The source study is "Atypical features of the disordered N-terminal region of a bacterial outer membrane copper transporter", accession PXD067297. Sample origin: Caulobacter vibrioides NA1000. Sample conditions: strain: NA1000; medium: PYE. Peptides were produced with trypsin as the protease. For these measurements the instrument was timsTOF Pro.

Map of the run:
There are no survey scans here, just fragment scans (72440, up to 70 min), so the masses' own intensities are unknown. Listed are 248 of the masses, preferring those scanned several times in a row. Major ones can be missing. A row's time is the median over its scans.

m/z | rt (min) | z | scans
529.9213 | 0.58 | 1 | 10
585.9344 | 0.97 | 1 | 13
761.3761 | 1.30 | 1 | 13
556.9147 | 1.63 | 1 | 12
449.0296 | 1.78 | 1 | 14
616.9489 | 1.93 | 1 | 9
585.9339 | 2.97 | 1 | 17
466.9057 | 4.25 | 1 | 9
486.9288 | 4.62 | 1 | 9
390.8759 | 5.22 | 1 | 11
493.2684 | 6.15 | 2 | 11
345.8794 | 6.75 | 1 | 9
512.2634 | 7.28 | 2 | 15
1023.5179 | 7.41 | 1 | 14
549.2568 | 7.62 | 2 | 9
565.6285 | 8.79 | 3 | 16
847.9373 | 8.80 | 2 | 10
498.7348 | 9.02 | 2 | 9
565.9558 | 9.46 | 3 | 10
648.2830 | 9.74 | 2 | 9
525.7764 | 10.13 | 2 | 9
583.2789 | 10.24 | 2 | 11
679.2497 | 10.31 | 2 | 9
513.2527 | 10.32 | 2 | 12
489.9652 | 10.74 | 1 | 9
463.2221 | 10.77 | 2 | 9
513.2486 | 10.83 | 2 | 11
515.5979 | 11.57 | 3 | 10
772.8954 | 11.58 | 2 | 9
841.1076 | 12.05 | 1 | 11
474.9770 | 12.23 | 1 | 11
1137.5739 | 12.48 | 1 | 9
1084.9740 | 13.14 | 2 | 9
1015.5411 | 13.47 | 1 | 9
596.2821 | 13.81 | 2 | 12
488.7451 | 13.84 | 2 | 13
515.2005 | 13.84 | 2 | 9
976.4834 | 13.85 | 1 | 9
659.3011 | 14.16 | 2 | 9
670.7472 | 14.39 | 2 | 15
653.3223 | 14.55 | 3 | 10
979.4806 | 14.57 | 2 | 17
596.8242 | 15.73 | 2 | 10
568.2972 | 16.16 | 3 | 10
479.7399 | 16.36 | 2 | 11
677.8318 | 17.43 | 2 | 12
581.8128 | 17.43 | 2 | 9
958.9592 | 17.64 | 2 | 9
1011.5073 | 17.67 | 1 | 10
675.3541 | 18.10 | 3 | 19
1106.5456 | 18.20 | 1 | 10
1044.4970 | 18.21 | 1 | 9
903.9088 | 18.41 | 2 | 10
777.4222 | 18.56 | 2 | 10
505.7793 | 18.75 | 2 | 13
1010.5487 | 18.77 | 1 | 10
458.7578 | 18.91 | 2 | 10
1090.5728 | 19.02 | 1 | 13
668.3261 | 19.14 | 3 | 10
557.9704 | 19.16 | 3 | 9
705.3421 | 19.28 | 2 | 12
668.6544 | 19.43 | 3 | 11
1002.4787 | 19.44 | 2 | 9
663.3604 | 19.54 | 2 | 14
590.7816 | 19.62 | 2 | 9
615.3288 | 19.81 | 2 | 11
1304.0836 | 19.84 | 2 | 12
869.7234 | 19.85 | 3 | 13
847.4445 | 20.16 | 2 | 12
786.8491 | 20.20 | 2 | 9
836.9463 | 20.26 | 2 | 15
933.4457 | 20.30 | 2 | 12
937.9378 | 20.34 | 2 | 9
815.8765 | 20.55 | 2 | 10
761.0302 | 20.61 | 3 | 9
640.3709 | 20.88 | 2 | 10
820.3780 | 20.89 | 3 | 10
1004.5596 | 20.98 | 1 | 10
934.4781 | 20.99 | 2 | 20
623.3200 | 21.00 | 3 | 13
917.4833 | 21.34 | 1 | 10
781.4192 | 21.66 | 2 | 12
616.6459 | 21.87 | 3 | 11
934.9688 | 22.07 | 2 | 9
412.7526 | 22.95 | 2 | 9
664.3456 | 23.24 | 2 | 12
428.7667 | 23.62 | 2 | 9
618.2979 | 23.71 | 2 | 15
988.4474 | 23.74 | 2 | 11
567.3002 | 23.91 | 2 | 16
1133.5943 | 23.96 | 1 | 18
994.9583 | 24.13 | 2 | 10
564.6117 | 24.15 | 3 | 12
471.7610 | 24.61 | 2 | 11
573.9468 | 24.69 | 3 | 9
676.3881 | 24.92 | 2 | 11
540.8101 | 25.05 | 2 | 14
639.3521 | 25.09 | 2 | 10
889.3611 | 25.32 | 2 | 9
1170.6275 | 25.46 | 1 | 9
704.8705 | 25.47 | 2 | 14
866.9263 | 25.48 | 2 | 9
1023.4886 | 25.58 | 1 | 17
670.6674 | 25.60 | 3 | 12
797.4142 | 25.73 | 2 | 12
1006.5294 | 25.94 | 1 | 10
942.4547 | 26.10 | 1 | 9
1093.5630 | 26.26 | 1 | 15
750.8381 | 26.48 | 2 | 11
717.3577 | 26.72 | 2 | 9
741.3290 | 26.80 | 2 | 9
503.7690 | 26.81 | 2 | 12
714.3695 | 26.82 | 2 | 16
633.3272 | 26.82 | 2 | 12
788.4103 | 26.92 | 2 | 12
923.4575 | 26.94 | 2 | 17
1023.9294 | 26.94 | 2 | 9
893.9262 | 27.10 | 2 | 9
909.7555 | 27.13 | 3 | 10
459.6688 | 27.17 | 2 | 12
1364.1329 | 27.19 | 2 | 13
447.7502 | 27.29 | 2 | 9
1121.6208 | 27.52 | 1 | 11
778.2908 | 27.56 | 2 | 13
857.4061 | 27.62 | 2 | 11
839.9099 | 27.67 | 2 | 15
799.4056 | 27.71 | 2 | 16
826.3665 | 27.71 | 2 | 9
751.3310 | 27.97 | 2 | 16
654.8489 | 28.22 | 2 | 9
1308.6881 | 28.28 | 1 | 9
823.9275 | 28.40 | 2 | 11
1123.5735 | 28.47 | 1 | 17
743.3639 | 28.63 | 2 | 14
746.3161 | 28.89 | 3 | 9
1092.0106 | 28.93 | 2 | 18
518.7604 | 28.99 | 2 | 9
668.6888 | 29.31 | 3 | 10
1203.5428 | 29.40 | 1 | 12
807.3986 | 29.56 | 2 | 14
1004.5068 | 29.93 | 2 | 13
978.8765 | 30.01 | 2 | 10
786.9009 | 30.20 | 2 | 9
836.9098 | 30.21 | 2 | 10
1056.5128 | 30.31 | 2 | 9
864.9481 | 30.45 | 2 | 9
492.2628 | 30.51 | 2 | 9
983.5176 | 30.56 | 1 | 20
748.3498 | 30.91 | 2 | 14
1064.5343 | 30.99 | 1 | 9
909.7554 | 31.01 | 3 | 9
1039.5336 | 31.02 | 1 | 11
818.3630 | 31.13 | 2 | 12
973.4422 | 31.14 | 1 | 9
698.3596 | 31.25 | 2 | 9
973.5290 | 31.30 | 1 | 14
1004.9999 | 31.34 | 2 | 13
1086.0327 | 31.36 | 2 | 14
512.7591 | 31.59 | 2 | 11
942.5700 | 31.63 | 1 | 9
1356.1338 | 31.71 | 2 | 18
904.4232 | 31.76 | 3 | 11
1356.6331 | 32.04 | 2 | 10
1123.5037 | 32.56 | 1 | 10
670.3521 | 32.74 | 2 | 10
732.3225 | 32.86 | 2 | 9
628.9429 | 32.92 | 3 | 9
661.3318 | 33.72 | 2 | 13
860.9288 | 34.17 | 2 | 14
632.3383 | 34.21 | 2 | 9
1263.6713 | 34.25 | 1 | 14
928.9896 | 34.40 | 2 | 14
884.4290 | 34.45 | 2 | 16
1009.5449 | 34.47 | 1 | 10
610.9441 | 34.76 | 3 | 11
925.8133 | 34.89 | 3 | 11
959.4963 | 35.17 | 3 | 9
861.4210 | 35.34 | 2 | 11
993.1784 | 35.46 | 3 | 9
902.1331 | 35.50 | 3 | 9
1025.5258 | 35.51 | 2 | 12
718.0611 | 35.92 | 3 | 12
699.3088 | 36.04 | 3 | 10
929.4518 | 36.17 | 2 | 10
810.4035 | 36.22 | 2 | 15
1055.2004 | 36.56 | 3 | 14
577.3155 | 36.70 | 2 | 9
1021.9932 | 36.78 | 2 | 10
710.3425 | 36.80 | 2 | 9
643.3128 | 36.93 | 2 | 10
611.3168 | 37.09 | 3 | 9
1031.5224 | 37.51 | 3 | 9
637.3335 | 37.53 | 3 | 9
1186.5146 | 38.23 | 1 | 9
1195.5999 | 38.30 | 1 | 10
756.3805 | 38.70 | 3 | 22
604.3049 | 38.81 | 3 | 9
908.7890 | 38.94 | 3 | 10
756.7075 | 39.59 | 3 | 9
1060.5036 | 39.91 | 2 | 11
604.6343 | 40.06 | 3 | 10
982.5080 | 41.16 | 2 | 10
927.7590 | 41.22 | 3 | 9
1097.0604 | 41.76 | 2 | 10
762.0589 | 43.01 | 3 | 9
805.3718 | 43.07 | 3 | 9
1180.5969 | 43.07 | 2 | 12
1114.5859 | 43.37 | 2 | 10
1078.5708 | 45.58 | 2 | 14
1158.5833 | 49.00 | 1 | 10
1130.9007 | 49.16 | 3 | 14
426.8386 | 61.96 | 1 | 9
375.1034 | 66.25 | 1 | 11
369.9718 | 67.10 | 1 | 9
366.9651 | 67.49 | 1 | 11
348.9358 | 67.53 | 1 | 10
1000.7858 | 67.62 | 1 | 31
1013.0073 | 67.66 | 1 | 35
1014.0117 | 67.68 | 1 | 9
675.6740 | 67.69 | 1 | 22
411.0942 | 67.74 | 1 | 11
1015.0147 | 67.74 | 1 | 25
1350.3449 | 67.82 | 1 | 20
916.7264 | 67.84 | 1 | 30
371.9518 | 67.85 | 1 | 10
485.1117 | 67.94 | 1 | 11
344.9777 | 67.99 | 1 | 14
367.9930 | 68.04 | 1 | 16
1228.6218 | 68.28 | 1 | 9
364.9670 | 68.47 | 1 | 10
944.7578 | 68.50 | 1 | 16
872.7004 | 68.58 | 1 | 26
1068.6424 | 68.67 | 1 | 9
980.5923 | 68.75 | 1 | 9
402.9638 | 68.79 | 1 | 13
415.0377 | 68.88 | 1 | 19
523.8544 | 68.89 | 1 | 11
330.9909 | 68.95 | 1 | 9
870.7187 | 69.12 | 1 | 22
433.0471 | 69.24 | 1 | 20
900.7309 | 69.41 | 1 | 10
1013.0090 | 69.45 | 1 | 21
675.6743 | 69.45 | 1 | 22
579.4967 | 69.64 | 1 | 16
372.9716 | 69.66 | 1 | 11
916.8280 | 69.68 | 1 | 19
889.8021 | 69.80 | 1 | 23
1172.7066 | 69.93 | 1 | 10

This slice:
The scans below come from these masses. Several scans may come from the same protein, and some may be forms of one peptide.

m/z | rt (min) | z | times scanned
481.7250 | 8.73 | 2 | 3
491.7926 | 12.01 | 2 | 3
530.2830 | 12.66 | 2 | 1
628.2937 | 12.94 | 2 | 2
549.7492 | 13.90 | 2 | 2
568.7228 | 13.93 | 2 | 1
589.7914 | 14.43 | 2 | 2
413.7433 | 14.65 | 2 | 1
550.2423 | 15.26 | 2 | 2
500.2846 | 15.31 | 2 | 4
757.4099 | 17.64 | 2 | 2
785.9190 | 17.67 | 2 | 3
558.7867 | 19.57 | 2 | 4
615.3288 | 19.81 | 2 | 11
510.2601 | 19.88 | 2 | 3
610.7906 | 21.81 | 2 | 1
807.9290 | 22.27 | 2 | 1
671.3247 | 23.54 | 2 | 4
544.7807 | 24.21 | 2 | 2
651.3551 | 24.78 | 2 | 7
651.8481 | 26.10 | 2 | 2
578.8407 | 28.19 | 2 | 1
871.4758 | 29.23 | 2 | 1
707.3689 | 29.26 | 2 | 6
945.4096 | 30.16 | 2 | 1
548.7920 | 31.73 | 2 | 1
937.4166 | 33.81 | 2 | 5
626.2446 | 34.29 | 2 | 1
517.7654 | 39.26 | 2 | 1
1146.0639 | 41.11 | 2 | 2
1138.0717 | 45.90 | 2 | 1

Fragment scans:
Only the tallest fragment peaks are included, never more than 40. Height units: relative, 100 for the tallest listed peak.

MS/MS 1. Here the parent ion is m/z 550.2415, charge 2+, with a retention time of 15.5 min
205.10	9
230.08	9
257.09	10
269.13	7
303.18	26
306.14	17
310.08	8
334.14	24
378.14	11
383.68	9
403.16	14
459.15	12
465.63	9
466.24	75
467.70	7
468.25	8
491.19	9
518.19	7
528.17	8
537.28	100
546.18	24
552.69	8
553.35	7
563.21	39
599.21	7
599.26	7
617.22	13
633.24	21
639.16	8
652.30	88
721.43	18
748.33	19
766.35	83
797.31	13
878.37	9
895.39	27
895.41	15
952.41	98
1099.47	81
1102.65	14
Leading candidate: FGQ(deam)NDAYGAR (0.99)
Protein: TonB-dependent receptor (CCNA_03023, A0A0H3CAJ6)
Assigned peaks:
205.10	9	b2
230.08	9	int ND
257.09	10	?
269.13	7	?
303.18	26	y3
306.14	17	a3
310.08	8	?
334.14	24	b3
378.14	11	?
383.68	9	y7++
403.16	14	?
459.15	12	?
465.63	9	?
466.24	75	y4
467.70	7	y9-H2O++
468.25	8	?
491.19	9	?
518.19	7	?
528.17	8	?
537.28	100	y5
546.18	24	b5-NH3
552.69	8	?
553.35	7	?
563.21	39	b5
599.21	7	?
599.26	7	?
617.22	13	b6-NH3
633.24	21	?
639.16	8	?
652.30	88	y6
721.43	18	?
748.33	19	y7-H2O
766.35	83	y7
797.31	13	b7
878.37	9	y8-NH3
895.39	27	y8
895.41	15	?
952.41	98	y9
1099.47	81	parent
1102.65	14	?

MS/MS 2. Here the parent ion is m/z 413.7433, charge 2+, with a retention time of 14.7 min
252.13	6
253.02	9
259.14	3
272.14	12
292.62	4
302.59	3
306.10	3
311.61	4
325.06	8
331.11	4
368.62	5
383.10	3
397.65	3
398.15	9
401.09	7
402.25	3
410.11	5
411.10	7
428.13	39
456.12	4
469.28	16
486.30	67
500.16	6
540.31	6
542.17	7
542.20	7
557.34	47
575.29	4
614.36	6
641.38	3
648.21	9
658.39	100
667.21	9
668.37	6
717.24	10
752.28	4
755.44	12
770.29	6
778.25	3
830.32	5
Leading candidate: APTAPLTR (0.99)
Protein: TonB-dependent receptor (CCNA_03023, A0A0H3CAJ6)
Assigned peaks:
252.13	6	b3-H2O
253.02	9	?
259.14	3	y2-NH3
272.14	12	?
292.62	4	?
302.59	3	?
306.10	3	?
311.61	4	?
325.06	8	?
331.11	4	?
368.62	5	?
383.10	3	?
397.65	3	?
398.15	9	?
401.09	7	?
402.25	3	?
410.11	5	?
411.10	7	?
428.13	39	?
456.12	4	?
469.28	16	y4-NH3
486.30	67	y4
500.16	6	?
540.31	6	y5-NH3
542.17	7	?
542.20	7	?
557.34	47	y5
575.29	4	?
614.36	6	?
641.38	3	?
648.21	9	?
658.39	100	y6
667.21	9	?
668.37	6	?
717.24	10	?
752.28	4	?
755.44	12	y7
770.29	6	?
778.25	3	?
830.32	5	?

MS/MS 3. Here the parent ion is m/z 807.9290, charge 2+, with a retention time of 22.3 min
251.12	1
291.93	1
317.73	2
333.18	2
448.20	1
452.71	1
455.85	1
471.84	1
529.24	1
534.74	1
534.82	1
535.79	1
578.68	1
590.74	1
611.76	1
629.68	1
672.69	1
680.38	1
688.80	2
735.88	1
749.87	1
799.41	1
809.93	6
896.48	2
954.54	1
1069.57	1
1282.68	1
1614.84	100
Leading candidate: VNLGLRGGETAVDGEK (0.60) / anything else (0.40)
Protein: TonB-dependent receptor (CCNA_03023, A0A0H3CAJ6), if the peptide is right
Assigned peaks:
251.12	1	?
291.93	1	?
317.73	2	?
333.18	2	y3
448.20	1	y4
452.71	1	?
455.85	1	?
471.84	1	?
529.24	1	?
534.74	1	?
534.82	1	?
535.79	1	?
578.68	1	?
590.74	1	?
611.76	1	?
629.68	1	?
672.69	1	?
680.38	1	?
688.80	2	?
735.88	1	?
749.87	1	y15-NH3++
799.41	1	parent-NH3++
809.93	6	?
896.48	2	b9
954.54	1	?
1069.57	1	?
1282.68	1	b13
1614.84	100	parent

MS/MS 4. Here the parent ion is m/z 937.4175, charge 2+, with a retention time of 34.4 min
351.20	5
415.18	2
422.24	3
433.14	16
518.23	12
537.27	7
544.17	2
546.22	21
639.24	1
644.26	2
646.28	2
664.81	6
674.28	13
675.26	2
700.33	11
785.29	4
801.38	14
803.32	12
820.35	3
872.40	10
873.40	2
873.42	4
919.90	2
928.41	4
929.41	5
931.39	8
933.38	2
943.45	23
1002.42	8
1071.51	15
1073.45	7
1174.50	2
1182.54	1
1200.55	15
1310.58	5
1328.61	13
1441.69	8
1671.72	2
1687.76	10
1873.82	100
Leading candidate: GEMDIQEQAATYDAFGK (0.99)
Protein: Aa3 type cytochrome c oxidase subunit IV-related protein (CCNA_03415, A0A0H3CD18)
Assigned peaks:
351.20	5	y3
415.18	2	?
422.24	3	y4
433.14	16	b4
518.23	12	a5
537.27	7	y5
544.17	2	?
546.22	21	b5
639.24	1	?
644.26	2	?
646.28	2	a6
664.81	6	y12++
674.28	13	b6
675.26	2	?
700.33	11	y6
785.29	4	?
801.38	14	y7
803.32	12	b7
820.35	3	?
872.40	10	y8
873.40	2	?
873.42	4	?
919.90	2	?
928.41	4	parent-H2O++
929.41	5	?
931.39	8	b8
933.38	2	?
943.45	23	y9
1002.42	8	b9
1071.51	15	y10
1073.45	7	b10
1174.50	2	b11
1182.54	1	y11-H2O
1200.55	15	y11
1310.58	5	y12-H2O
1328.61	13	y12
1441.69	8	y13
1671.72	2	?
1687.76	10	y15
1873.82	100	parent

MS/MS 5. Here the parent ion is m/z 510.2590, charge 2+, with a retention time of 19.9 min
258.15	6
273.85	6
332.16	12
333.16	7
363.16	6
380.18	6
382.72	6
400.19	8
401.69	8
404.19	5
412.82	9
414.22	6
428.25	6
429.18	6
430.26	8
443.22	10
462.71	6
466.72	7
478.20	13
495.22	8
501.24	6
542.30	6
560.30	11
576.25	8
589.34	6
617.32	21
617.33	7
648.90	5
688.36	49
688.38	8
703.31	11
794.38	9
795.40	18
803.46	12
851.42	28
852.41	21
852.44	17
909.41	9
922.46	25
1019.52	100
Leading candidate: PAYAGDQVAK (0.99)
Protein: TonB-dependent receptor (CCNA_03023, A0A0H3CAJ6)
Assigned peaks:
258.15	6	?
273.85	6	?
332.16	12	b3
333.16	7	?
363.16	6	int AYAG
380.18	6	?
382.72	6	?
400.19	8	?
401.69	8	?
404.19	5	?
412.82	9	?
414.22	6	?
428.25	6	y4-NH3
429.18	6	?
430.26	8	?
443.22	10	?
462.71	6	?
466.72	7	?
478.20	13	?
495.22	8	?
501.24	6	?
542.30	6	y5-H2O
560.30	11	y5
576.25	8	?
589.34	6	?
617.32	21	y6
617.33	7	?
648.90	5	?
688.36	49	y7
688.38	8	?
703.31	11	b7
794.38	9	?
795.40	18	?
803.46	12	?
851.42	28	y8
852.41	21	?
852.44	17	?
909.41	9	?
922.46	25	y9
1019.52	100	parent

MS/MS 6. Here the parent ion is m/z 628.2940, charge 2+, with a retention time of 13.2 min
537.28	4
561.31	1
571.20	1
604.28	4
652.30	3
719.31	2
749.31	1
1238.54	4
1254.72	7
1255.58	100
Leading candidate: RFGQ(deam)NDAYGAR (0.30) / RFGQN(deam)DAYGAR (0.25) / anything else (0.45)
Too few site-determining ions to place the modification firmly.
Protein: TonB-dependent receptor (CCNA_03023, A0A0H3CAJ6), if the peptide is right
Assigned peaks, taking the likeliest candidate:
537.28	4	y5
561.31	1	?
571.20	1	?
604.28	4	b5
652.30	3	y6
719.31	2	b6
749.31	1	y7-NH3
1238.54	4	?
1254.72	7	?
1255.58	100	parent

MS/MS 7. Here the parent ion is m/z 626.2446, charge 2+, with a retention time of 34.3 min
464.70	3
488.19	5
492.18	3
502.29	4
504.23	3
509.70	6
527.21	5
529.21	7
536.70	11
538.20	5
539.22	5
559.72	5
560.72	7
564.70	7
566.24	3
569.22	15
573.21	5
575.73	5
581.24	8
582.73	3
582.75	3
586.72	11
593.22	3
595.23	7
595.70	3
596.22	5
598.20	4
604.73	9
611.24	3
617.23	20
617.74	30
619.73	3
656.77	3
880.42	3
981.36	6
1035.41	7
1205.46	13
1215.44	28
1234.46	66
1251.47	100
Leading candidate: none found

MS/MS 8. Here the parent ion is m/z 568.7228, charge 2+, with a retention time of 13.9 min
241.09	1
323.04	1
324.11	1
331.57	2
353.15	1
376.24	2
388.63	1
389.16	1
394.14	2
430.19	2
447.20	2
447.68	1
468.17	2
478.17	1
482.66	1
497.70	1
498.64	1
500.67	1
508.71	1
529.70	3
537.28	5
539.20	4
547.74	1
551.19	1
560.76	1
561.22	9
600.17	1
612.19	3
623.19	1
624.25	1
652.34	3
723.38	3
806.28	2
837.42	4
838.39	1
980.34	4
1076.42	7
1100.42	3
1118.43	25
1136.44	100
Leading candidate: not identified

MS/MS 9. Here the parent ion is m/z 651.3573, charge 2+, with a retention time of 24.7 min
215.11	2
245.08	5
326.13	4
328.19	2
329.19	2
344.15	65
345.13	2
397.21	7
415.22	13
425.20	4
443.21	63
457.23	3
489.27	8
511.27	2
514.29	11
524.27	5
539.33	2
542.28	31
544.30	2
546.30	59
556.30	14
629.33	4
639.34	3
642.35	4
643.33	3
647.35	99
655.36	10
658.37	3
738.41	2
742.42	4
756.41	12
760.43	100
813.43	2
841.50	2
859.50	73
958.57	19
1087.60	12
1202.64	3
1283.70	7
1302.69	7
Leading candidate: VDEVVITGSQVR (0.99)
Protein: TonB-dependent receptor (CCNA_03023, A0A0H3CAJ6)
Assigned peaks:
215.11	2	b2
245.08	5	int DE
326.13	4	b3-H2O
328.19	2	int EVV
329.19	2	?
344.15	65	b3
345.13	2	?
397.21	7	?
415.22	13	a4
425.20	4	b4-H2O
443.21	63	b4
457.23	3	?
489.27	8	y4
511.27	2	?
514.29	11	a5
524.27	5	b5-H2O
539.33	2	?
542.28	31	b5
544.30	2	y10++
546.30	59	y5
556.30	14	?
629.33	4	y6-H2O
639.34	3	?
642.35	4	parent-H2O++
643.33	3	?
647.35	99	y6
655.36	10	b6
658.37	3	?
738.41	2	b7-H2O
742.42	4	y7-H2O
756.41	12	b7
760.43	100	y7
813.43	2	b8
841.50	2	y8-H2O
859.50	73	y8
958.57	19	y9
1087.60	12	y10
1202.64	3	y11
1283.70	7	?
1302.69	7	?

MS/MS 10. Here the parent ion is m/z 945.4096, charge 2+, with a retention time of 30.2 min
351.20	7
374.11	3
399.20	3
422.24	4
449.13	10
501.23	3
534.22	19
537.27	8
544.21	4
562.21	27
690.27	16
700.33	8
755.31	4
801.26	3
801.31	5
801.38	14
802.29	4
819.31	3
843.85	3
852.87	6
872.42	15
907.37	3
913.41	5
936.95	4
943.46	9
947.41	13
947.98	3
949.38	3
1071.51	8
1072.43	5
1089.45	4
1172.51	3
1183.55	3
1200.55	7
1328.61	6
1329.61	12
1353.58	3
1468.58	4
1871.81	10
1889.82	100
Compared with scan 4, this peptide measures about 15.98 Da heavier. Recurring here: that scan's y5, y6, y7, y8, y9, y10, y11 and y12. Shifted by that mass: that scan's b4 to 449.13, b5 to 562.21, b6 to 690.27, b7 to 819.31, b10 to 1089.45.
Leading candidate: GEM(ox)DIQEQAATYDAFGK (0.99)
Protein: Aa3 type cytochrome c oxidase subunit IV-related protein (CCNA_03415, A0A0H3CD18)
Assigned peaks:
351.20	7	y3
374.11	3	?
399.20	3	?
422.24	4	y4
449.13	10	b4
501.23	3	?
534.22	19	a5
537.27	8	y5
544.21	4	b5-H2O
562.21	27	b5
690.27	16	b6
700.33	8	y6
755.31	4	?
801.26	3	?
801.31	5	b7-H2O
801.38	14	y7
802.29	4	b7-NH3
819.31	3	b7
843.85	3	?
852.87	6	?
872.42	15	y8
907.37	3	?
913.41	5	parent-CH4SO++
936.95	4	?
943.46	9	y9
947.41	13	?
947.98	3	?
949.38	3	?
1071.51	8	y10
1072.43	5	b10-NH3
1089.45	4	b10
1172.51	3	?
1183.55	3	?
1200.55	7	y11
1328.61	6	y12
1329.61	12	?
1353.58	3	?
1468.58	4	b13
1871.81	10	?
1889.82	100	parent

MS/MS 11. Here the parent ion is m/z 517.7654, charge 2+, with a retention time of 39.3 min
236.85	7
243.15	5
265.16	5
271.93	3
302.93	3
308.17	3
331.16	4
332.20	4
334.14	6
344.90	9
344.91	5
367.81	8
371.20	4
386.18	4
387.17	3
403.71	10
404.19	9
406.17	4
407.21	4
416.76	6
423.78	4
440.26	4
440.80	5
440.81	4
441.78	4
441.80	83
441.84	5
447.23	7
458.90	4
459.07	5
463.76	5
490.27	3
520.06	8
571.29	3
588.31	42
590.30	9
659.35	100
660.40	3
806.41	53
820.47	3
Leading candidate: DLFAALNDR (0.95)
Protein: Cation/multidrug efflux pump acrB4 (acrB4, A0A0H3C9A9)
Assigned peaks:
236.85	7	?
243.15	5	?
265.16	5	?
271.93	3	?
302.93	3	?
308.17	3	?
331.16	4	?
332.20	4	?
334.14	6	?
344.90	9	?
344.91	5	?
367.81	8	?
371.20	4	?
386.18	4	y3-H2O
387.17	3	?
403.71	10	y7++
404.19	9	y3
406.17	4	?
407.21	4	?
416.76	6	?
423.78	4	?
440.26	4	?
440.80	5	?
440.81	4	?
441.78	4	?
441.80	83	?
441.84	5	?
447.23	7	b4
458.90	4	?
459.07	5	?
463.76	5	?
490.27	3	?
520.06	8	?
571.29	3	y5-NH3
588.31	42	y5
590.30	9	?
659.35	100	y6
660.40	3	?
806.41	53	y7
820.47	3	?

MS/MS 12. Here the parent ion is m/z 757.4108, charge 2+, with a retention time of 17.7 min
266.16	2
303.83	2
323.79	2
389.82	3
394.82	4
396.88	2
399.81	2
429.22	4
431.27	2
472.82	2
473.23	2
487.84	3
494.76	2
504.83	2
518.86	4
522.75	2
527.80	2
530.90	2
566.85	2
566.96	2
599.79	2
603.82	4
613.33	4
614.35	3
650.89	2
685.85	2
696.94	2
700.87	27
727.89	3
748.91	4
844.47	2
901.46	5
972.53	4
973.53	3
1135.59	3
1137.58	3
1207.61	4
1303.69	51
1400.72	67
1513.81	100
Leading candidate: LPPAYAGDQVAKGAR (0.99)
Protein: TonB-dependent receptor (CCNA_03023, A0A0H3CAJ6)
Assigned peaks:
266.16	2	?
303.83	2	?
323.79	2	?
389.82	3	?
394.82	4	?
396.88	2	?
399.81	2	?
429.22	4	int PPAY
431.27	2	y4
472.82	2	?
473.23	2	?
487.84	3	?
494.76	2	?
504.83	2	?
518.86	4	?
522.75	2	?
527.80	2	?
530.90	2	?
566.85	2	?
566.96	2	?
599.79	2	?
603.82	4	y12++
613.33	4	b6
614.35	3	?
650.89	2	?
685.85	2	?
696.94	2	?
700.87	27	y14++
727.89	3	?
748.91	4	parent-NH3++
844.47	2	y8
901.46	5	?
972.53	4	y10
973.53	3	?
1135.59	3	y11
1137.58	3	?
1207.61	4	?
1303.69	51	y13
1400.72	67	y14
1513.81	100	parent

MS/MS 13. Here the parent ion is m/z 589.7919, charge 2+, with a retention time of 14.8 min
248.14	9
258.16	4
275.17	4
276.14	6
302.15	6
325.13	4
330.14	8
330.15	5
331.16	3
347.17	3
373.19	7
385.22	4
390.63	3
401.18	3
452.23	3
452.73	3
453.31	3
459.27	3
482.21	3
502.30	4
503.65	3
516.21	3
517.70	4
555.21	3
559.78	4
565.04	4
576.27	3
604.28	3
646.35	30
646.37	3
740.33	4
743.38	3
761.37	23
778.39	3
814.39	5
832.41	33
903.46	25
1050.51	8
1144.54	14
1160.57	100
Leading candidate: QFAADGSVQGAK (0.99)
Protein: Cation/multidrug efflux pump acrB4 (acrB4, A0A0H3C9A9)
Assigned peaks:
248.14	9	a2
258.16	4	?
275.17	4	y3
276.14	6	b2
302.15	6	?
325.13	4	?
330.14	8	b3-NH3
330.15	5	?
331.16	3	?
347.17	3	b3
373.19	7	?
385.22	4	y4-H2O
390.63	3	?
401.18	3	b4-NH3
452.23	3	y10++
452.73	3	?
453.31	3	?
459.27	3	?
482.21	3	?
502.30	4	y5
503.65	3	?
516.21	3	b5-NH3
517.70	4	?
555.21	3	?
559.78	4	?
565.04	4	?
576.27	3	?
604.28	3	?
646.35	30	y7
646.37	3	?
740.33	4	?
743.38	3	y8-H2O
761.37	23	y8
778.39	3	?
814.39	5	y9-H2O
832.41	33	y9
903.46	25	y10
1050.51	8	y11
1144.54	14	?
1160.57	100	?

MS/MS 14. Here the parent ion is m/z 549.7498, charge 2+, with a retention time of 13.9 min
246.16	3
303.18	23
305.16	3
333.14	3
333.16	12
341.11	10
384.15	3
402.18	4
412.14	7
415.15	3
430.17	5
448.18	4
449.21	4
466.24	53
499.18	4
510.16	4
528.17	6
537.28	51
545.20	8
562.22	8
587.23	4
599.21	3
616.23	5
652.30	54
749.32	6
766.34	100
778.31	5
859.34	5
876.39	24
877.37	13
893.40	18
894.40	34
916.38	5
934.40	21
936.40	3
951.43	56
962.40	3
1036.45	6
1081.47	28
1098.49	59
Compared with scan 1, the neutral mass is about 0.98 Da lighter. The peaks in common include scan 1's y3, y4, y5, y6 and y7. Shifted by that mass: that scan's b3 to 333.16, b5 to 562.22, y8 to 894.40, y9 to 951.43.
Leading candidate: FGQNDAYGAR (0.99)
Protein: TonB-dependent receptor (CCNA_03023, A0A0H3CAJ6)
Assigned peaks:
246.16	3	y2
303.18	23	y3
305.16	3	a3
333.14	3	?
333.16	12	b3
341.11	10	?
384.15	3	?
402.18	4	?
412.14	7	?
415.15	3	int GQND
430.17	5	b4-NH3
448.18	4	?
449.21	4	y4-NH3
466.24	53	y4
499.18	4	?
510.16	4	?
528.17	6	?
537.28	51	y5
545.20	8	b5-NH3
562.22	8	b5
587.23	4	?
599.21	3	?
616.23	5	b6-NH3
652.30	54	y6
749.32	6	y7-NH3
766.34	100	y7
778.31	5	b7-H2O
859.34	5	?
876.39	24	y8-H2O
877.37	13	y8-NH3
893.40	18	?
894.40	34	y8
916.38	5	?
934.40	21	y9-NH3
936.40	3	?
951.43	56	y9
962.40	3	?
1036.45	6	?
1081.47	28	?
1098.49	59	parent

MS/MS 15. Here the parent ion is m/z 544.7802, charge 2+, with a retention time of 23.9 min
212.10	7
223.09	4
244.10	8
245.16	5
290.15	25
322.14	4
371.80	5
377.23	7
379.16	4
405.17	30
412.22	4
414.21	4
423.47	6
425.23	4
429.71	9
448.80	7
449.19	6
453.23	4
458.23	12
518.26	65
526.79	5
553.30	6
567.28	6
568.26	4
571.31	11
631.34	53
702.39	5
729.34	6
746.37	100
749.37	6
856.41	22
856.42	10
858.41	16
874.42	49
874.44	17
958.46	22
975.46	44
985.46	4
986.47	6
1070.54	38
Leading candidate: none found

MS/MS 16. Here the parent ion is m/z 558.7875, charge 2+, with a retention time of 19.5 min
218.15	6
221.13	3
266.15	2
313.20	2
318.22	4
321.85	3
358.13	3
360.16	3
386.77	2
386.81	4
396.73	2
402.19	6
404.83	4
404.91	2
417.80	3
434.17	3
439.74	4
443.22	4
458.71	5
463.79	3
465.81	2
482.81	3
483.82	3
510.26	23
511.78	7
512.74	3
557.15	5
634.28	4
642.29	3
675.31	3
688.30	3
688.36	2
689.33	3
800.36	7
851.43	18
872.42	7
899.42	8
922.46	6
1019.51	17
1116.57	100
Relative to scan 5, the neutral mass is about 97.06 Da heavier. Shared peaks include that scan's y7, y8 and y9. Moved by the same mass: scan 5's b7 to 800.36 (b8 here).
Leading candidate: PPAYAGDQVAK (0.99)
Protein: TonB-dependent receptor (CCNA_03023, A0A0H3CAJ6)
Assigned peaks:
218.15	6	y2
221.13	3	?
266.15	2	b3
313.20	2	?
318.22	4	?
321.85	3	?
358.13	3	?
360.16	3	?
386.77	2	?
386.81	4	?
396.73	2	?
402.19	6	?
404.83	4	?
404.91	2	?
417.80	3	?
434.17	3	?
439.74	4	?
443.22	4	?
458.71	5	?
463.79	3	?
465.81	2	?
482.81	3	?
483.82	3	?
510.26	23	y10++
511.78	7	?
512.74	3	?
557.15	5	?
634.28	4	?
642.29	3	?
675.31	3	?
688.30	3	?
688.36	2	y7
689.33	3	?
800.36	7	b8
851.43	18	y8
872.42	7	?
899.42	8	b9
922.46	6	y9
1019.51	17	y10
1116.57	100	parent

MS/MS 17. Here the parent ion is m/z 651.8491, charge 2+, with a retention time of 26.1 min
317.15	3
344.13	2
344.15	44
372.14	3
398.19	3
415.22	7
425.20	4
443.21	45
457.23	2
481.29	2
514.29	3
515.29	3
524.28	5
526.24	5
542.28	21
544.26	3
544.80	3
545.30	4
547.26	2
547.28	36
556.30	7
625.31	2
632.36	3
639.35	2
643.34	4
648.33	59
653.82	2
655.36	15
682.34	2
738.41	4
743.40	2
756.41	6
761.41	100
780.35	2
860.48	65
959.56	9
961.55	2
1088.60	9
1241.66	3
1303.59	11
Relative to scan 9, the neutral mass is about 0.98 Da heavier. The peaks in common include that scan's b3, b4, b5, b6 and b7. Moved by the same mass: scan 9's y5 to 547.28, y6 to 648.33, y7 to 761.41, y8 to 860.48, y9 to 959.56.
Leading candidate: VDEVVITGSQ(deam)VR (0.95)
Protein: TonB-dependent receptor (CCNA_03023, A0A0H3CAJ6)
Assigned peaks:
317.15	3	?
344.13	2	?
344.15	44	b3
372.14	3	?
398.19	3	?
415.22	7	a4
425.20	4	b4-H2O
443.21	45	b4
457.23	2	?
481.29	2	?
514.29	3	a5
515.29	3	?
524.28	5	b5-H2O
526.24	5	?
542.28	21	b5
544.26	3	?
544.80	3	y10++
545.30	4	y10++ isotope
547.26	2	?
547.28	36	y5
556.30	7	?
625.31	2	?
632.36	3	?
639.35	2	?
643.34	4	parent-NH3++
648.33	59	y6
653.82	2	?
655.36	15	b6
682.34	2	?
738.41	4	b7-H2O
743.40	2	y7-H2O
756.41	6	b7
761.41	100	y7
780.35	2	?
860.48	65	y8
959.56	9	y9
961.55	2	?
1088.60	9	y10
1241.66	3	?
1303.59	11	?

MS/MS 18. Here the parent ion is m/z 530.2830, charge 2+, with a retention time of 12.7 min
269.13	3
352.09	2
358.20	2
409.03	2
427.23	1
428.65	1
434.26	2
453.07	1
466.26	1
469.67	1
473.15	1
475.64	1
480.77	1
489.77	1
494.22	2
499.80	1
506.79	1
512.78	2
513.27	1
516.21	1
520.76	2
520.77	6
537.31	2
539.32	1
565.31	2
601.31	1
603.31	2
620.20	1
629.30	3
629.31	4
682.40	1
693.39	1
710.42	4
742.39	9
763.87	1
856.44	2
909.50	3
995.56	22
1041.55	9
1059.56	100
Leading candidate: ERPM(ox)VINGK (0.90)
Protein: Dihydrolipoyllysine-residue succinyltransferase component of 2-oxoglutarate dehydrogenase complex (sucB, A0A0H3C529)
Assigned peaks:
269.13	3	b2-NH3
352.09	2	?
358.20	2	?
409.03	2	?
427.23	1	?
428.65	1	?
434.26	2	?
453.07	1	?
466.26	1	?
469.67	1	?
473.15	1	?
475.64	1	?
480.77	1	?
489.77	1	?
494.22	2	?
499.80	1	?
506.79	1	?
512.78	2	?
513.27	1	?
516.21	1	?
520.76	2	?
520.77	6	?
537.31	2	?
539.32	1	?
565.31	2	b5-CH4SO
601.31	1	a5
603.31	2	?
620.20	1	?
629.30	3	?
629.31	4	b5
682.40	1	?
693.39	1	?
710.42	4	y7-CH4SO
742.39	9	b6
763.87	1	?
856.44	2	b7
909.50	3	?
995.56	22	?
1041.55	9	?
1059.56	100	parent

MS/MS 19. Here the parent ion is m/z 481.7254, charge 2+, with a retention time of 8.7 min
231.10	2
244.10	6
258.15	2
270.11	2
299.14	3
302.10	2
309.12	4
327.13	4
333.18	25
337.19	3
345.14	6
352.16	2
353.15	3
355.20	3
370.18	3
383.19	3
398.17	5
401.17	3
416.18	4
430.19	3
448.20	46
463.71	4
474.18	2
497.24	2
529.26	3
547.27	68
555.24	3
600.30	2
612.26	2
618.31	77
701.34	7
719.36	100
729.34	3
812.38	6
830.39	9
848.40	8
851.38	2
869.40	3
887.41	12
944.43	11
Leading candidate: GGETAVDGEK (0.99)
Protein: TonB-dependent receptor (CCNA_03023, A0A0H3CAJ6)
Assigned peaks:
231.10	2	int ET
244.10	6	b3
258.15	2	y2-H2O
270.11	2	?
299.14	3	?
302.10	2	int DGE
309.12	4	?
327.13	4	b4-H2O
333.18	25	y3
337.19	3	?
345.14	6	b4
352.16	2	?
353.15	3	?
355.20	3	?
370.18	3	?
383.19	3	?
398.17	5	b5-H2O
401.17	3	int VDGE
416.18	4	b5
430.19	3	y4-H2O
448.20	46	y4
463.71	4	?
474.18	2	?
497.24	2	b6-H2O
529.26	3	y5-H2O
547.27	68	y5
555.24	3	?
600.30	2	y6-H2O
612.26	2	b7-H2O
618.31	77	y6
701.34	7	y7-H2O
719.36	100	y7
729.34	3	?
812.38	6	?
830.39	9	y8-H2O
848.40	8	y8
851.38	2	?
869.40	3	?
887.41	12	y9-H2O
944.43	11	?

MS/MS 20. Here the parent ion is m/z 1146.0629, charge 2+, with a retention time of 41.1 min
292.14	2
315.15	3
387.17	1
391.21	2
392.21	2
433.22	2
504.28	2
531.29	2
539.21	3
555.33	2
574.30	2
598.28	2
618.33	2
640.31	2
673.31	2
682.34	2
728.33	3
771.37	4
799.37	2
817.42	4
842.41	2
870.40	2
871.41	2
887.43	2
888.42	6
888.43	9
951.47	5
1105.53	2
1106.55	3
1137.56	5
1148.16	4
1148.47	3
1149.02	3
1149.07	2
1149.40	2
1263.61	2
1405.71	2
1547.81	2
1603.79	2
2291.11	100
Leading candidate: GANAFLNGAAPGGSGVGGAFNLM(ox)PK (0.90)
Protein: TonB-dependent receptor (CCNA_03023, A0A0H3CAJ6)
Assigned peaks:
292.14	2	?
315.15	3	?
387.17	1	?
391.21	2	y3
392.21	2	?
433.22	2	?
504.28	2	y4
531.29	2	?
539.21	3	?
555.33	2	?
574.30	2	b6
598.28	2	?
618.33	2	y5
640.31	2	?
673.31	2	?
682.34	2	?
728.33	3	b8-NH3
771.37	4	?
799.37	2	b9-NH3
817.42	4	?
842.41	2	?
870.40	2	b10-NH3
871.41	2	?
887.43	2	b10
888.42	6	?
888.43	9	?
951.47	5	?
1105.53	2	?
1106.55	3	y11
1137.56	5	parent-NH3++
1148.16	4	?
1148.47	3	?
1149.02	3	?
1149.07	2	?
1149.40	2	?
1263.61	2	?
1405.71	2	?
1547.81	2	?
1603.79	2	y18
2291.11	100	parent

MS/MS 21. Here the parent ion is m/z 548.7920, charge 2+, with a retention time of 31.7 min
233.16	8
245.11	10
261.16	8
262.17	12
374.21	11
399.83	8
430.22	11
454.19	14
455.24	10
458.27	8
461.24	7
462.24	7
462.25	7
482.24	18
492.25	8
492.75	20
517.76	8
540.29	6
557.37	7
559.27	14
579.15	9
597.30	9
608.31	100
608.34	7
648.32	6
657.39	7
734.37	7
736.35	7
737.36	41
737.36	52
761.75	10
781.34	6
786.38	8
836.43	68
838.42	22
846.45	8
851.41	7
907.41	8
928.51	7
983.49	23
Leading candidate: IFVEFSQAR (0.99)
Protein: Cation/multidrug efflux pump acrB4 (acrB4, A0A0H3C9A9)
Assigned peaks:
233.16	8	a2
245.11	10	?
261.16	8	b2
262.17	12	?
374.21	11	y3
399.83	8	?
430.22	11	?
454.19	14	?
455.24	10	?
458.27	8	?
461.24	7	y4
462.24	7	?
462.25	7	?
482.24	18	?
492.25	8	y8++
492.75	20	?
517.76	8	?
540.29	6	parent-NH3++
557.37	7	?
559.27	14	?
579.15	9	?
597.30	9	?
608.31	100	y5
608.34	7	?
648.32	6	?
657.39	7	?
734.37	7	?
736.35	7	?
737.36	41	y6
737.36	52	?
761.75	10	?
781.34	6	?
786.38	8	?
836.43	68	y7
838.42	22	?
846.45	8	?
851.41	7	?
907.41	8	?
928.51	7	?
983.49	23	y8

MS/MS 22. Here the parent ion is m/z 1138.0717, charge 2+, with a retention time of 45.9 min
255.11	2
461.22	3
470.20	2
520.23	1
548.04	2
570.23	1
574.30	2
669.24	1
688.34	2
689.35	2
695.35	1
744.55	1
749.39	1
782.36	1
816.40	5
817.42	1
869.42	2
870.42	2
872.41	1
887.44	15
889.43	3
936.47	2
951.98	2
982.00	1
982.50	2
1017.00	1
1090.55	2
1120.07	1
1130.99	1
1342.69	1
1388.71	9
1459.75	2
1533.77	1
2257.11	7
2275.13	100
Compared with scan 20, the neutral mass is about 15.98 Da lighter. Shared peaks include scan 20's b6 and b10. Moved by the same mass: scan 20's y11 to 1090.55.
Leading candidate: GANAFLNGAAPGGSGVGGAFNLMPK (0.90)
Protein: TonB-dependent receptor (CCNA_03023, A0A0H3CAJ6)
Assigned peaks:
255.11	2	?
461.22	3	b5
470.20	2	?
520.23	1	?
548.04	2	?
570.23	1	?
574.30	2	b6
669.24	1	?
688.34	2	b7
689.35	2	?
695.35	1	?
744.55	1	?
749.39	1	y6
782.36	1	?
816.40	5	b9
817.42	1	?
869.42	2	b10-H2O
870.42	2	b10-NH3
872.41	1	?
887.44	15	b10
889.43	3	?
936.47	2	?
951.98	2	?
982.00	1	?
982.50	2	?
1017.00	1	y22++
1090.55	2	y11
1120.07	1	?
1130.99	1	?
1342.69	1	?
1388.71	9	y15
1459.75	2	y16
1533.77	1	?
2257.11	7	?
2275.13	100	parent

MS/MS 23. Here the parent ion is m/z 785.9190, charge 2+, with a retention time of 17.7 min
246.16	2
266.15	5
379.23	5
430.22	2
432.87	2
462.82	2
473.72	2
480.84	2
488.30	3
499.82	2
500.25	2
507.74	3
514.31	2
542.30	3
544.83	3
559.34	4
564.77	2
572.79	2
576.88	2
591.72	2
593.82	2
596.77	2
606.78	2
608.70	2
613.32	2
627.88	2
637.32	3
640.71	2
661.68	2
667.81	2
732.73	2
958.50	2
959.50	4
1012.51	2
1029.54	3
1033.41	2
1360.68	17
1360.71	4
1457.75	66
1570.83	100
Compared with scan 12, the neutral mass is about 57.02 Da heavier. Moved by the same mass: scan 12's y4 to 488.30, y10 to 1029.54, y13 to 1360.71, y14 to 1457.75.
Leading candidate: LPPAYAGDQVAK(cam)GAR (0.75) / anything else (0.25)
Protein: TonB-dependent receptor (CCNA_03023, A0A0H3CAJ6), if the peptide is right
Assigned peaks:
246.16	2	y2
266.15	5	?
379.23	5	b4
430.22	2	?
432.87	2	?
462.82	2	?
473.72	2	?
480.84	2	?
488.30	3	y4
499.82	2	?
500.25	2	int PPAYA
507.74	3	?
514.31	2	?
542.30	3	b5
544.83	3	?
559.34	4	y5
564.77	2	?
572.79	2	?
576.88	2	?
591.72	2	?
593.82	2	?
596.77	2	?
606.78	2	?
608.70	2	?
613.32	2	?
627.88	2	?
637.32	3	?
640.71	2	?
661.68	2	?
667.81	2	?
732.73	2	?
958.50	2	y9
959.50	4	?
1012.51	2	b10
1029.54	3	y10
1033.41	2	?
1360.68	17	?
1360.71	4	y13
1457.75	66	y14
1570.83	100	parent

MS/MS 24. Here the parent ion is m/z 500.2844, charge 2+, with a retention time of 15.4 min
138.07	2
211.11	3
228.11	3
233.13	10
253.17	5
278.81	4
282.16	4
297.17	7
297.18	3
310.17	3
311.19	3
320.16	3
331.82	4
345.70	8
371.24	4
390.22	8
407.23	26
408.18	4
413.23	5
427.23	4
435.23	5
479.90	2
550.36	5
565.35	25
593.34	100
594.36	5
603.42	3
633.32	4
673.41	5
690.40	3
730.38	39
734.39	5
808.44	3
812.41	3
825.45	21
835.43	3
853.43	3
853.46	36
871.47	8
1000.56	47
Leading candidate: IRPPEPYK (0.98)
Protein: Large ribosomal subunit protein uL6 (rplF, B8H4E9)
Assigned peaks:
138.07	2	?
211.11	3	?
228.11	3	?
233.13	10	?
253.17	5	b2-NH3
278.81	4	?
282.16	4	?
297.17	7	b5++
297.18	3	?
310.17	3	y2
311.19	3	?
320.16	3	?
331.82	4	?
345.70	8	b6++
371.24	4	?
390.22	8	?
407.23	26	y3
408.18	4	?
413.23	5	?
427.23	4	b7++
435.23	5	y7-NH3++
479.90	2	?
550.36	5	?
565.35	25	a5
593.34	100	b5
594.36	5	?
603.42	3	?
633.32	4	y5
673.41	5	?
690.40	3	b6
730.38	39	y6
734.39	5	?
808.44	3	?
812.41	3	?
825.45	21	?
835.43	3	b7-H2O
853.43	3	?
853.46	36	b7
871.47	8	?
1000.56	47	?

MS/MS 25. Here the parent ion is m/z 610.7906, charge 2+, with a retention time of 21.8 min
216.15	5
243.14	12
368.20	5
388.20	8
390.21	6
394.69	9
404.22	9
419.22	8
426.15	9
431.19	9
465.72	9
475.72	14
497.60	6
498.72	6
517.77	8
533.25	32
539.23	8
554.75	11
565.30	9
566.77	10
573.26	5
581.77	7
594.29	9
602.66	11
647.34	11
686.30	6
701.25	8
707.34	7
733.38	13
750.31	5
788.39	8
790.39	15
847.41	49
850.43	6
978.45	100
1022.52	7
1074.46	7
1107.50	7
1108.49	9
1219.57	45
Leading candidate: IEMGGSIEEAGK (0.99)
Protein: Cation/multidrug efflux pump acrB4 (acrB4, A0A0H3C9A9)
Assigned peaks:
216.15	5	?
243.14	12	b2
368.20	5	?
388.20	8	?
390.21	6	?
394.69	9	?
404.22	9	y4
419.22	8	?
426.15	9	?
431.19	9	b4
465.72	9	?
475.72	14	?
497.60	6	?
498.72	6	?
517.77	8	?
533.25	32	y5
539.23	8	?
554.75	11	?
565.30	9	?
566.77	10	?
573.26	5	?
581.77	7	?
594.29	9	?
602.66	11	?
647.34	11	?
686.30	6	?
701.25	8	?
707.34	7	?
733.38	13	y7
750.31	5	?
788.39	8	?
790.39	15	y8
847.41	49	y9
850.43	6	?
978.45	100	y10
1022.52	7	?
1074.46	7	b11
1107.50	7	y11
1108.49	9	?
1219.57	45	?

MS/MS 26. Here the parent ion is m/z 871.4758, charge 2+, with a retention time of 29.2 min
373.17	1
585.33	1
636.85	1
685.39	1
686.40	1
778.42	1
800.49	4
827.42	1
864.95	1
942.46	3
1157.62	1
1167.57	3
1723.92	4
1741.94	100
Leading candidate: SVADVLQNDPTVRVTK (0.90)
Protein: TonB-dependent receptor (CCNA_03023, A0A0H3CAJ6)
Assigned peaks:
373.17	1	b4
585.33	1	b6
636.85	1	?
685.39	1	y12++
686.40	1	?
778.42	1	y14++
800.49	4	y7
827.42	1	b8
864.95	1	?
942.46	3	b9
1157.62	1	y10
1167.57	3	?
1723.92	4	?
1741.94	100	parent

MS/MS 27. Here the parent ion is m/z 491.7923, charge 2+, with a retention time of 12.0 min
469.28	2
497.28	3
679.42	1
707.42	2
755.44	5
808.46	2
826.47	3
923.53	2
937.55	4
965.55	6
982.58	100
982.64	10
Leading candidate: RAPTAPLTR (0.90)
Protein: TonB-dependent receptor (CCNA_03023, A0A0H3CAJ6)
Assigned peaks:
469.28	2	y4-NH3
497.28	3	b5
679.42	1	a7
707.42	2	b7
755.44	5	y7
808.46	2	b8
826.47	3	y8
923.53	2	?
937.55	4	?
965.55	6	?
982.58	100	parent
982.64	10	?

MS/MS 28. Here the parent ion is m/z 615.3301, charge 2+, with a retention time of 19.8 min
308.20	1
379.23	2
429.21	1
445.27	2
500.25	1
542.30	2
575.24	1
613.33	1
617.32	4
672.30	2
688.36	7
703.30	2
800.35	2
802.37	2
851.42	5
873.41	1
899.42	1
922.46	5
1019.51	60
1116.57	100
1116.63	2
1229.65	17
Against scan 16, this peptide measures about 113.09 Da heavier. Shared peaks include that scan's y7, y8, y9 and y10. Shifted by that mass: scan 16's b3 to 379.23 (b4 here).
Leading candidate: LPPAYAGDQVAK (0.99)
Protein: TonB-dependent receptor (CCNA_03023, A0A0H3CAJ6)
Assigned peaks:
308.20	1	b3
379.23	2	b4
429.21	1	int PPAY
445.27	2	y4
500.25	1	int PPAYA
542.30	2	b5
575.24	1	int PAYAGD
613.33	1	b6
617.32	4	y6
672.30	2	?
688.36	7	y7
703.30	2	?
800.35	2	?
802.37	2	?
851.42	5	y8
873.41	1	?
899.42	1	?
922.46	5	y9
1019.51	60	y10
1116.57	100	y11
1116.63	2	?
1229.65	17	parent

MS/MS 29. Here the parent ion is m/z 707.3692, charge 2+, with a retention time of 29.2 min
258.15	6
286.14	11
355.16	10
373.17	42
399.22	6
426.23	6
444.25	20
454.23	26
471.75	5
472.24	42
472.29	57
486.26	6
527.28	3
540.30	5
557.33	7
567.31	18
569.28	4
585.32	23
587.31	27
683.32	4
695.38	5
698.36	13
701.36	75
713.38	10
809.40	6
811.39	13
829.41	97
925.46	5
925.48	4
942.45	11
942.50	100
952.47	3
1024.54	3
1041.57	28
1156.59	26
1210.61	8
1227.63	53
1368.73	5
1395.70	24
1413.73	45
Against scan 26, the neutral mass is about 328.21 Da lighter. Shared peaks include scan 26's b4, b6 and b9. Shifted by that mass: that scan's y7 to 472.29 (y4 here), y10 to 829.41 (y7 here).
Leading candidate: SVADVLQNDPTVR (0.99)
Protein: TonB-dependent receptor (CCNA_03023, A0A0H3CAJ6)
Assigned peaks:
258.15	6	b3
286.14	11	int VAD
355.16	10	b4-H2O
373.17	42	b4
399.22	6	int ADVL
426.23	6	?
444.25	20	a5
454.23	26	b5-H2O
471.75	5	y8++
472.24	42	b5
472.29	57	y4
486.26	6	?
527.28	3	?
540.30	5	?
557.33	7	a6
567.31	18	b6-H2O
569.28	4	?
585.32	23	b6
587.31	27	y5
683.32	4	?
695.38	5	b7-H2O
698.36	13	parent-H2O++
701.36	75	y6
713.38	10	b7
809.40	6	?
811.39	13	?
829.41	97	y7
925.46	5	?
925.48	4	y8-NH3
942.45	11	b9
942.50	100	y8
952.47	3	?
1024.54	3	y9-NH3
1041.57	28	y9
1156.59	26	y10
1210.61	8	y11-NH3
1227.63	53	y11
1368.73	5	?
1395.70	24	?
1413.73	45	parent

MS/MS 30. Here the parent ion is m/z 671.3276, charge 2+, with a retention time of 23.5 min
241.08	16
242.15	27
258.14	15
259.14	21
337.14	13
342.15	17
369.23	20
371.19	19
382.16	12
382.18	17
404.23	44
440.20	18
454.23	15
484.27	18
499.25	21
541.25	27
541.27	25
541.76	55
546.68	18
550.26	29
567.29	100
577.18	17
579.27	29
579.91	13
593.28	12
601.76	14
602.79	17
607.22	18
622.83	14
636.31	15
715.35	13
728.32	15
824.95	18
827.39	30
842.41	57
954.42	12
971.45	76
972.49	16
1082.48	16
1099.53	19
Leading candidate: ELQEQFYQTR (0.98)
Protein: Cation/multidrug efflux pump acrB4 (acrB4, A0A0H3C9A9)
Assigned peaks:
241.08	16	?
242.15	27	?
258.14	15	?
259.14	21	y2-NH3
337.14	13	?
342.15	17	?
369.23	20	?
371.19	19	b3
382.16	12	?
382.18	17	?
404.23	44	y3
440.20	18	?
454.23	15	?
484.27	18	?
499.25	21	int LQEQ
541.25	27	y8-H2O++
541.27	25	?
541.76	55	y8-NH3++
546.68	18	?
550.26	29	y8++
567.29	100	y4
577.18	17	?
579.27	29	?
579.91	13	?
593.28	12	?
601.76	14	?
602.79	17	?
607.22	18	?
622.83	14	?
636.31	15	?
715.35	13	?
728.32	15	?
824.95	18	?
827.39	30	?
842.41	57	y6
954.42	12	y7-NH3
971.45	76	y7
972.49	16	?
1082.48	16	y8-NH3
1099.53	19	y8

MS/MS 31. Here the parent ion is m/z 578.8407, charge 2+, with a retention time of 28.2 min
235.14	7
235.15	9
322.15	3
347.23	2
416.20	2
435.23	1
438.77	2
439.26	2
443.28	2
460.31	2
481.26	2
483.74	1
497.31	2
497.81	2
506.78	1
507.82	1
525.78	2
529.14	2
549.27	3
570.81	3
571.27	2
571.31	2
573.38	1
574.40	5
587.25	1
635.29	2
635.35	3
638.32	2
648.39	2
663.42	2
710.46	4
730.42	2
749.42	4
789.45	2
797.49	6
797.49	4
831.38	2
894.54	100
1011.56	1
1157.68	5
Leading candidate: YVPSHLISLK (0.99)
Protein: biotin--[biotin carboxyl-carrier protein] ligase (CCNA_02014, A0A0H3C9M0)
Assigned peaks:
235.14	7	a2
235.15	9	?
322.15	3	int PSH
347.23	2	y3
416.20	2	?
435.23	1	?
438.77	2	y8-H2O++
439.26	2	y8-NH3++
443.28	2	y4-NH3
460.31	2	y4
481.26	2	?
483.74	1	?
497.31	2	y9++
497.81	2	y9++ isotope
506.78	1	?
507.82	1	?
525.78	2	?
529.14	2	?
549.27	3	?
570.81	3	?
571.27	2	?
571.31	2	?
573.38	1	?
574.40	5	?
587.25	1	?
635.29	2	?
635.35	3	int PSHLIS
638.32	2	?
648.39	2	?
663.42	2	?
710.46	4	y6
730.42	2	?
749.42	4	?
789.45	2	?
797.49	6	y7
797.49	4	?
831.38	2	?
894.54	100	y8
1011.56	1	?
1157.68	5	?

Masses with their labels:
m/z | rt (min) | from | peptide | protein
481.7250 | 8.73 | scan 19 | GGETAVDGEK | TonB-dependent receptor (A0A0H3CAJ6)
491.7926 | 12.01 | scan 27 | RAPTAPLTR | TonB-dependent receptor (A0A0H3CAJ6)
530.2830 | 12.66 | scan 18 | ERPM(ox)VINGK | sucB
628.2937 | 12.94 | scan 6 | RFGQ(deam)NDAYGAR (only a guess) | TonB-dependent receptor (A0A0H3CAJ6), if the peptide is right
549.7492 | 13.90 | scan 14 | FGQNDAYGAR | TonB-dependent receptor (A0A0H3CAJ6)
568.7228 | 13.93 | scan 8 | unknown | -
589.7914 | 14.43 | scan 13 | QFAADGSVQGAK | acrB4
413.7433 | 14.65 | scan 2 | APTAPLTR | TonB-dependent receptor (A0A0H3CAJ6)
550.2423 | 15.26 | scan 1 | FGQ(deam)NDAYGAR | TonB-dependent receptor (A0A0H3CAJ6)
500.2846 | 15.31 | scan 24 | IRPPEPYK | rplF
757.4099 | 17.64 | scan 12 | LPPAYAGDQVAKGAR | TonB-dependent receptor (A0A0H3CAJ6)
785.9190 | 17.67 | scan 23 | LPPAYAGDQVAK(cam)GAR (uncertain) | TonB-dependent receptor (A0A0H3CAJ6), if the peptide is right
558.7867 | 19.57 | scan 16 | PPAYAGDQVAK | TonB-dependent receptor (A0A0H3CAJ6)
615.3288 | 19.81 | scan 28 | LPPAYAGDQVAK | TonB-dependent receptor (A0A0H3CAJ6)
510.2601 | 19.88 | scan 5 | PAYAGDQVAK | TonB-dependent receptor (A0A0H3CAJ6)
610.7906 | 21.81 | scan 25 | IEMGGSIEEAGK | acrB4
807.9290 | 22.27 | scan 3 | VNLGLRGGETAVDGEK (uncertain) | TonB-dependent receptor (A0A0H3CAJ6), if the peptide is right
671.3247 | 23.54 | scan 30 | ELQEQFYQTR | acrB4
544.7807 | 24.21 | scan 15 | unknown | -
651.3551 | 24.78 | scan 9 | VDEVVITGSQVR | TonB-dependent receptor (A0A0H3CAJ6)
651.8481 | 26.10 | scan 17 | VDEVVITGSQ(deam)VR | TonB-dependent receptor (A0A0H3CAJ6)
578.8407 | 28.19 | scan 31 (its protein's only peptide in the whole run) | YVPSHLISLK | biotin--[biotin carboxyl-carrier protein] ligase (A0A0H3C9M0) (rests on one peptide)
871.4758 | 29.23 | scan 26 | SVADVLQNDPTVRVTK | TonB-dependent receptor (A0A0H3CAJ6)
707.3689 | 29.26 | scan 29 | SVADVLQNDPTVR | TonB-dependent receptor (A0A0H3CAJ6)
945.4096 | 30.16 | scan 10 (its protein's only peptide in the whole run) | GEM(ox)DIQEQAATYDAFGK | Aa3 type cytochrome c oxidase subunit IV-related protein (A0A0H3CD18) (rests on one peptide)
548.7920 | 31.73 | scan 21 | IFVEFSQAR | acrB4
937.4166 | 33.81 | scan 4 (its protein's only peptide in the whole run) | GEMDIQEQAATYDAFGK | Aa3 type cytochrome c oxidase subunit IV-related protein (A0A0H3CD18) (rests on one peptide)
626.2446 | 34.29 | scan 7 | unknown | -
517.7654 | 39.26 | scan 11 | DLFAALNDR | acrB4
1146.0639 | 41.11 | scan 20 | GANAFLNGAAPGGSGVGGAFNLM(ox)PK | TonB-dependent receptor (A0A0H3CAJ6)
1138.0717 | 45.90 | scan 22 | GANAFLNGAAPGGSGVGGAFNLMPK | TonB-dependent receptor (A0A0H3CAJ6)

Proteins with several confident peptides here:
- Scans 1, 2, 5, 9, 12, 14, 16, 17, 19, 20, 22, 26, 27, 28 and 29: 12 peptides of TonB-dependent receptor (CCNA_03023, A0A0H3CAJ6). These scans cover residues 32-58, 89-104, 152-185, 206-215 and 222-231 of its 721 residues. Scans 3, 6 and 23 may belong here too.
- Scans 11, 13, 21, 25 and 30: 5 peptides of Cation/multidrug efflux pump acrB4 (acrB4, A0A0H3C9A9). These scans cover residues 105-114, 187-195, 205-213, 639-650 and 843-854 of its 1032 residues.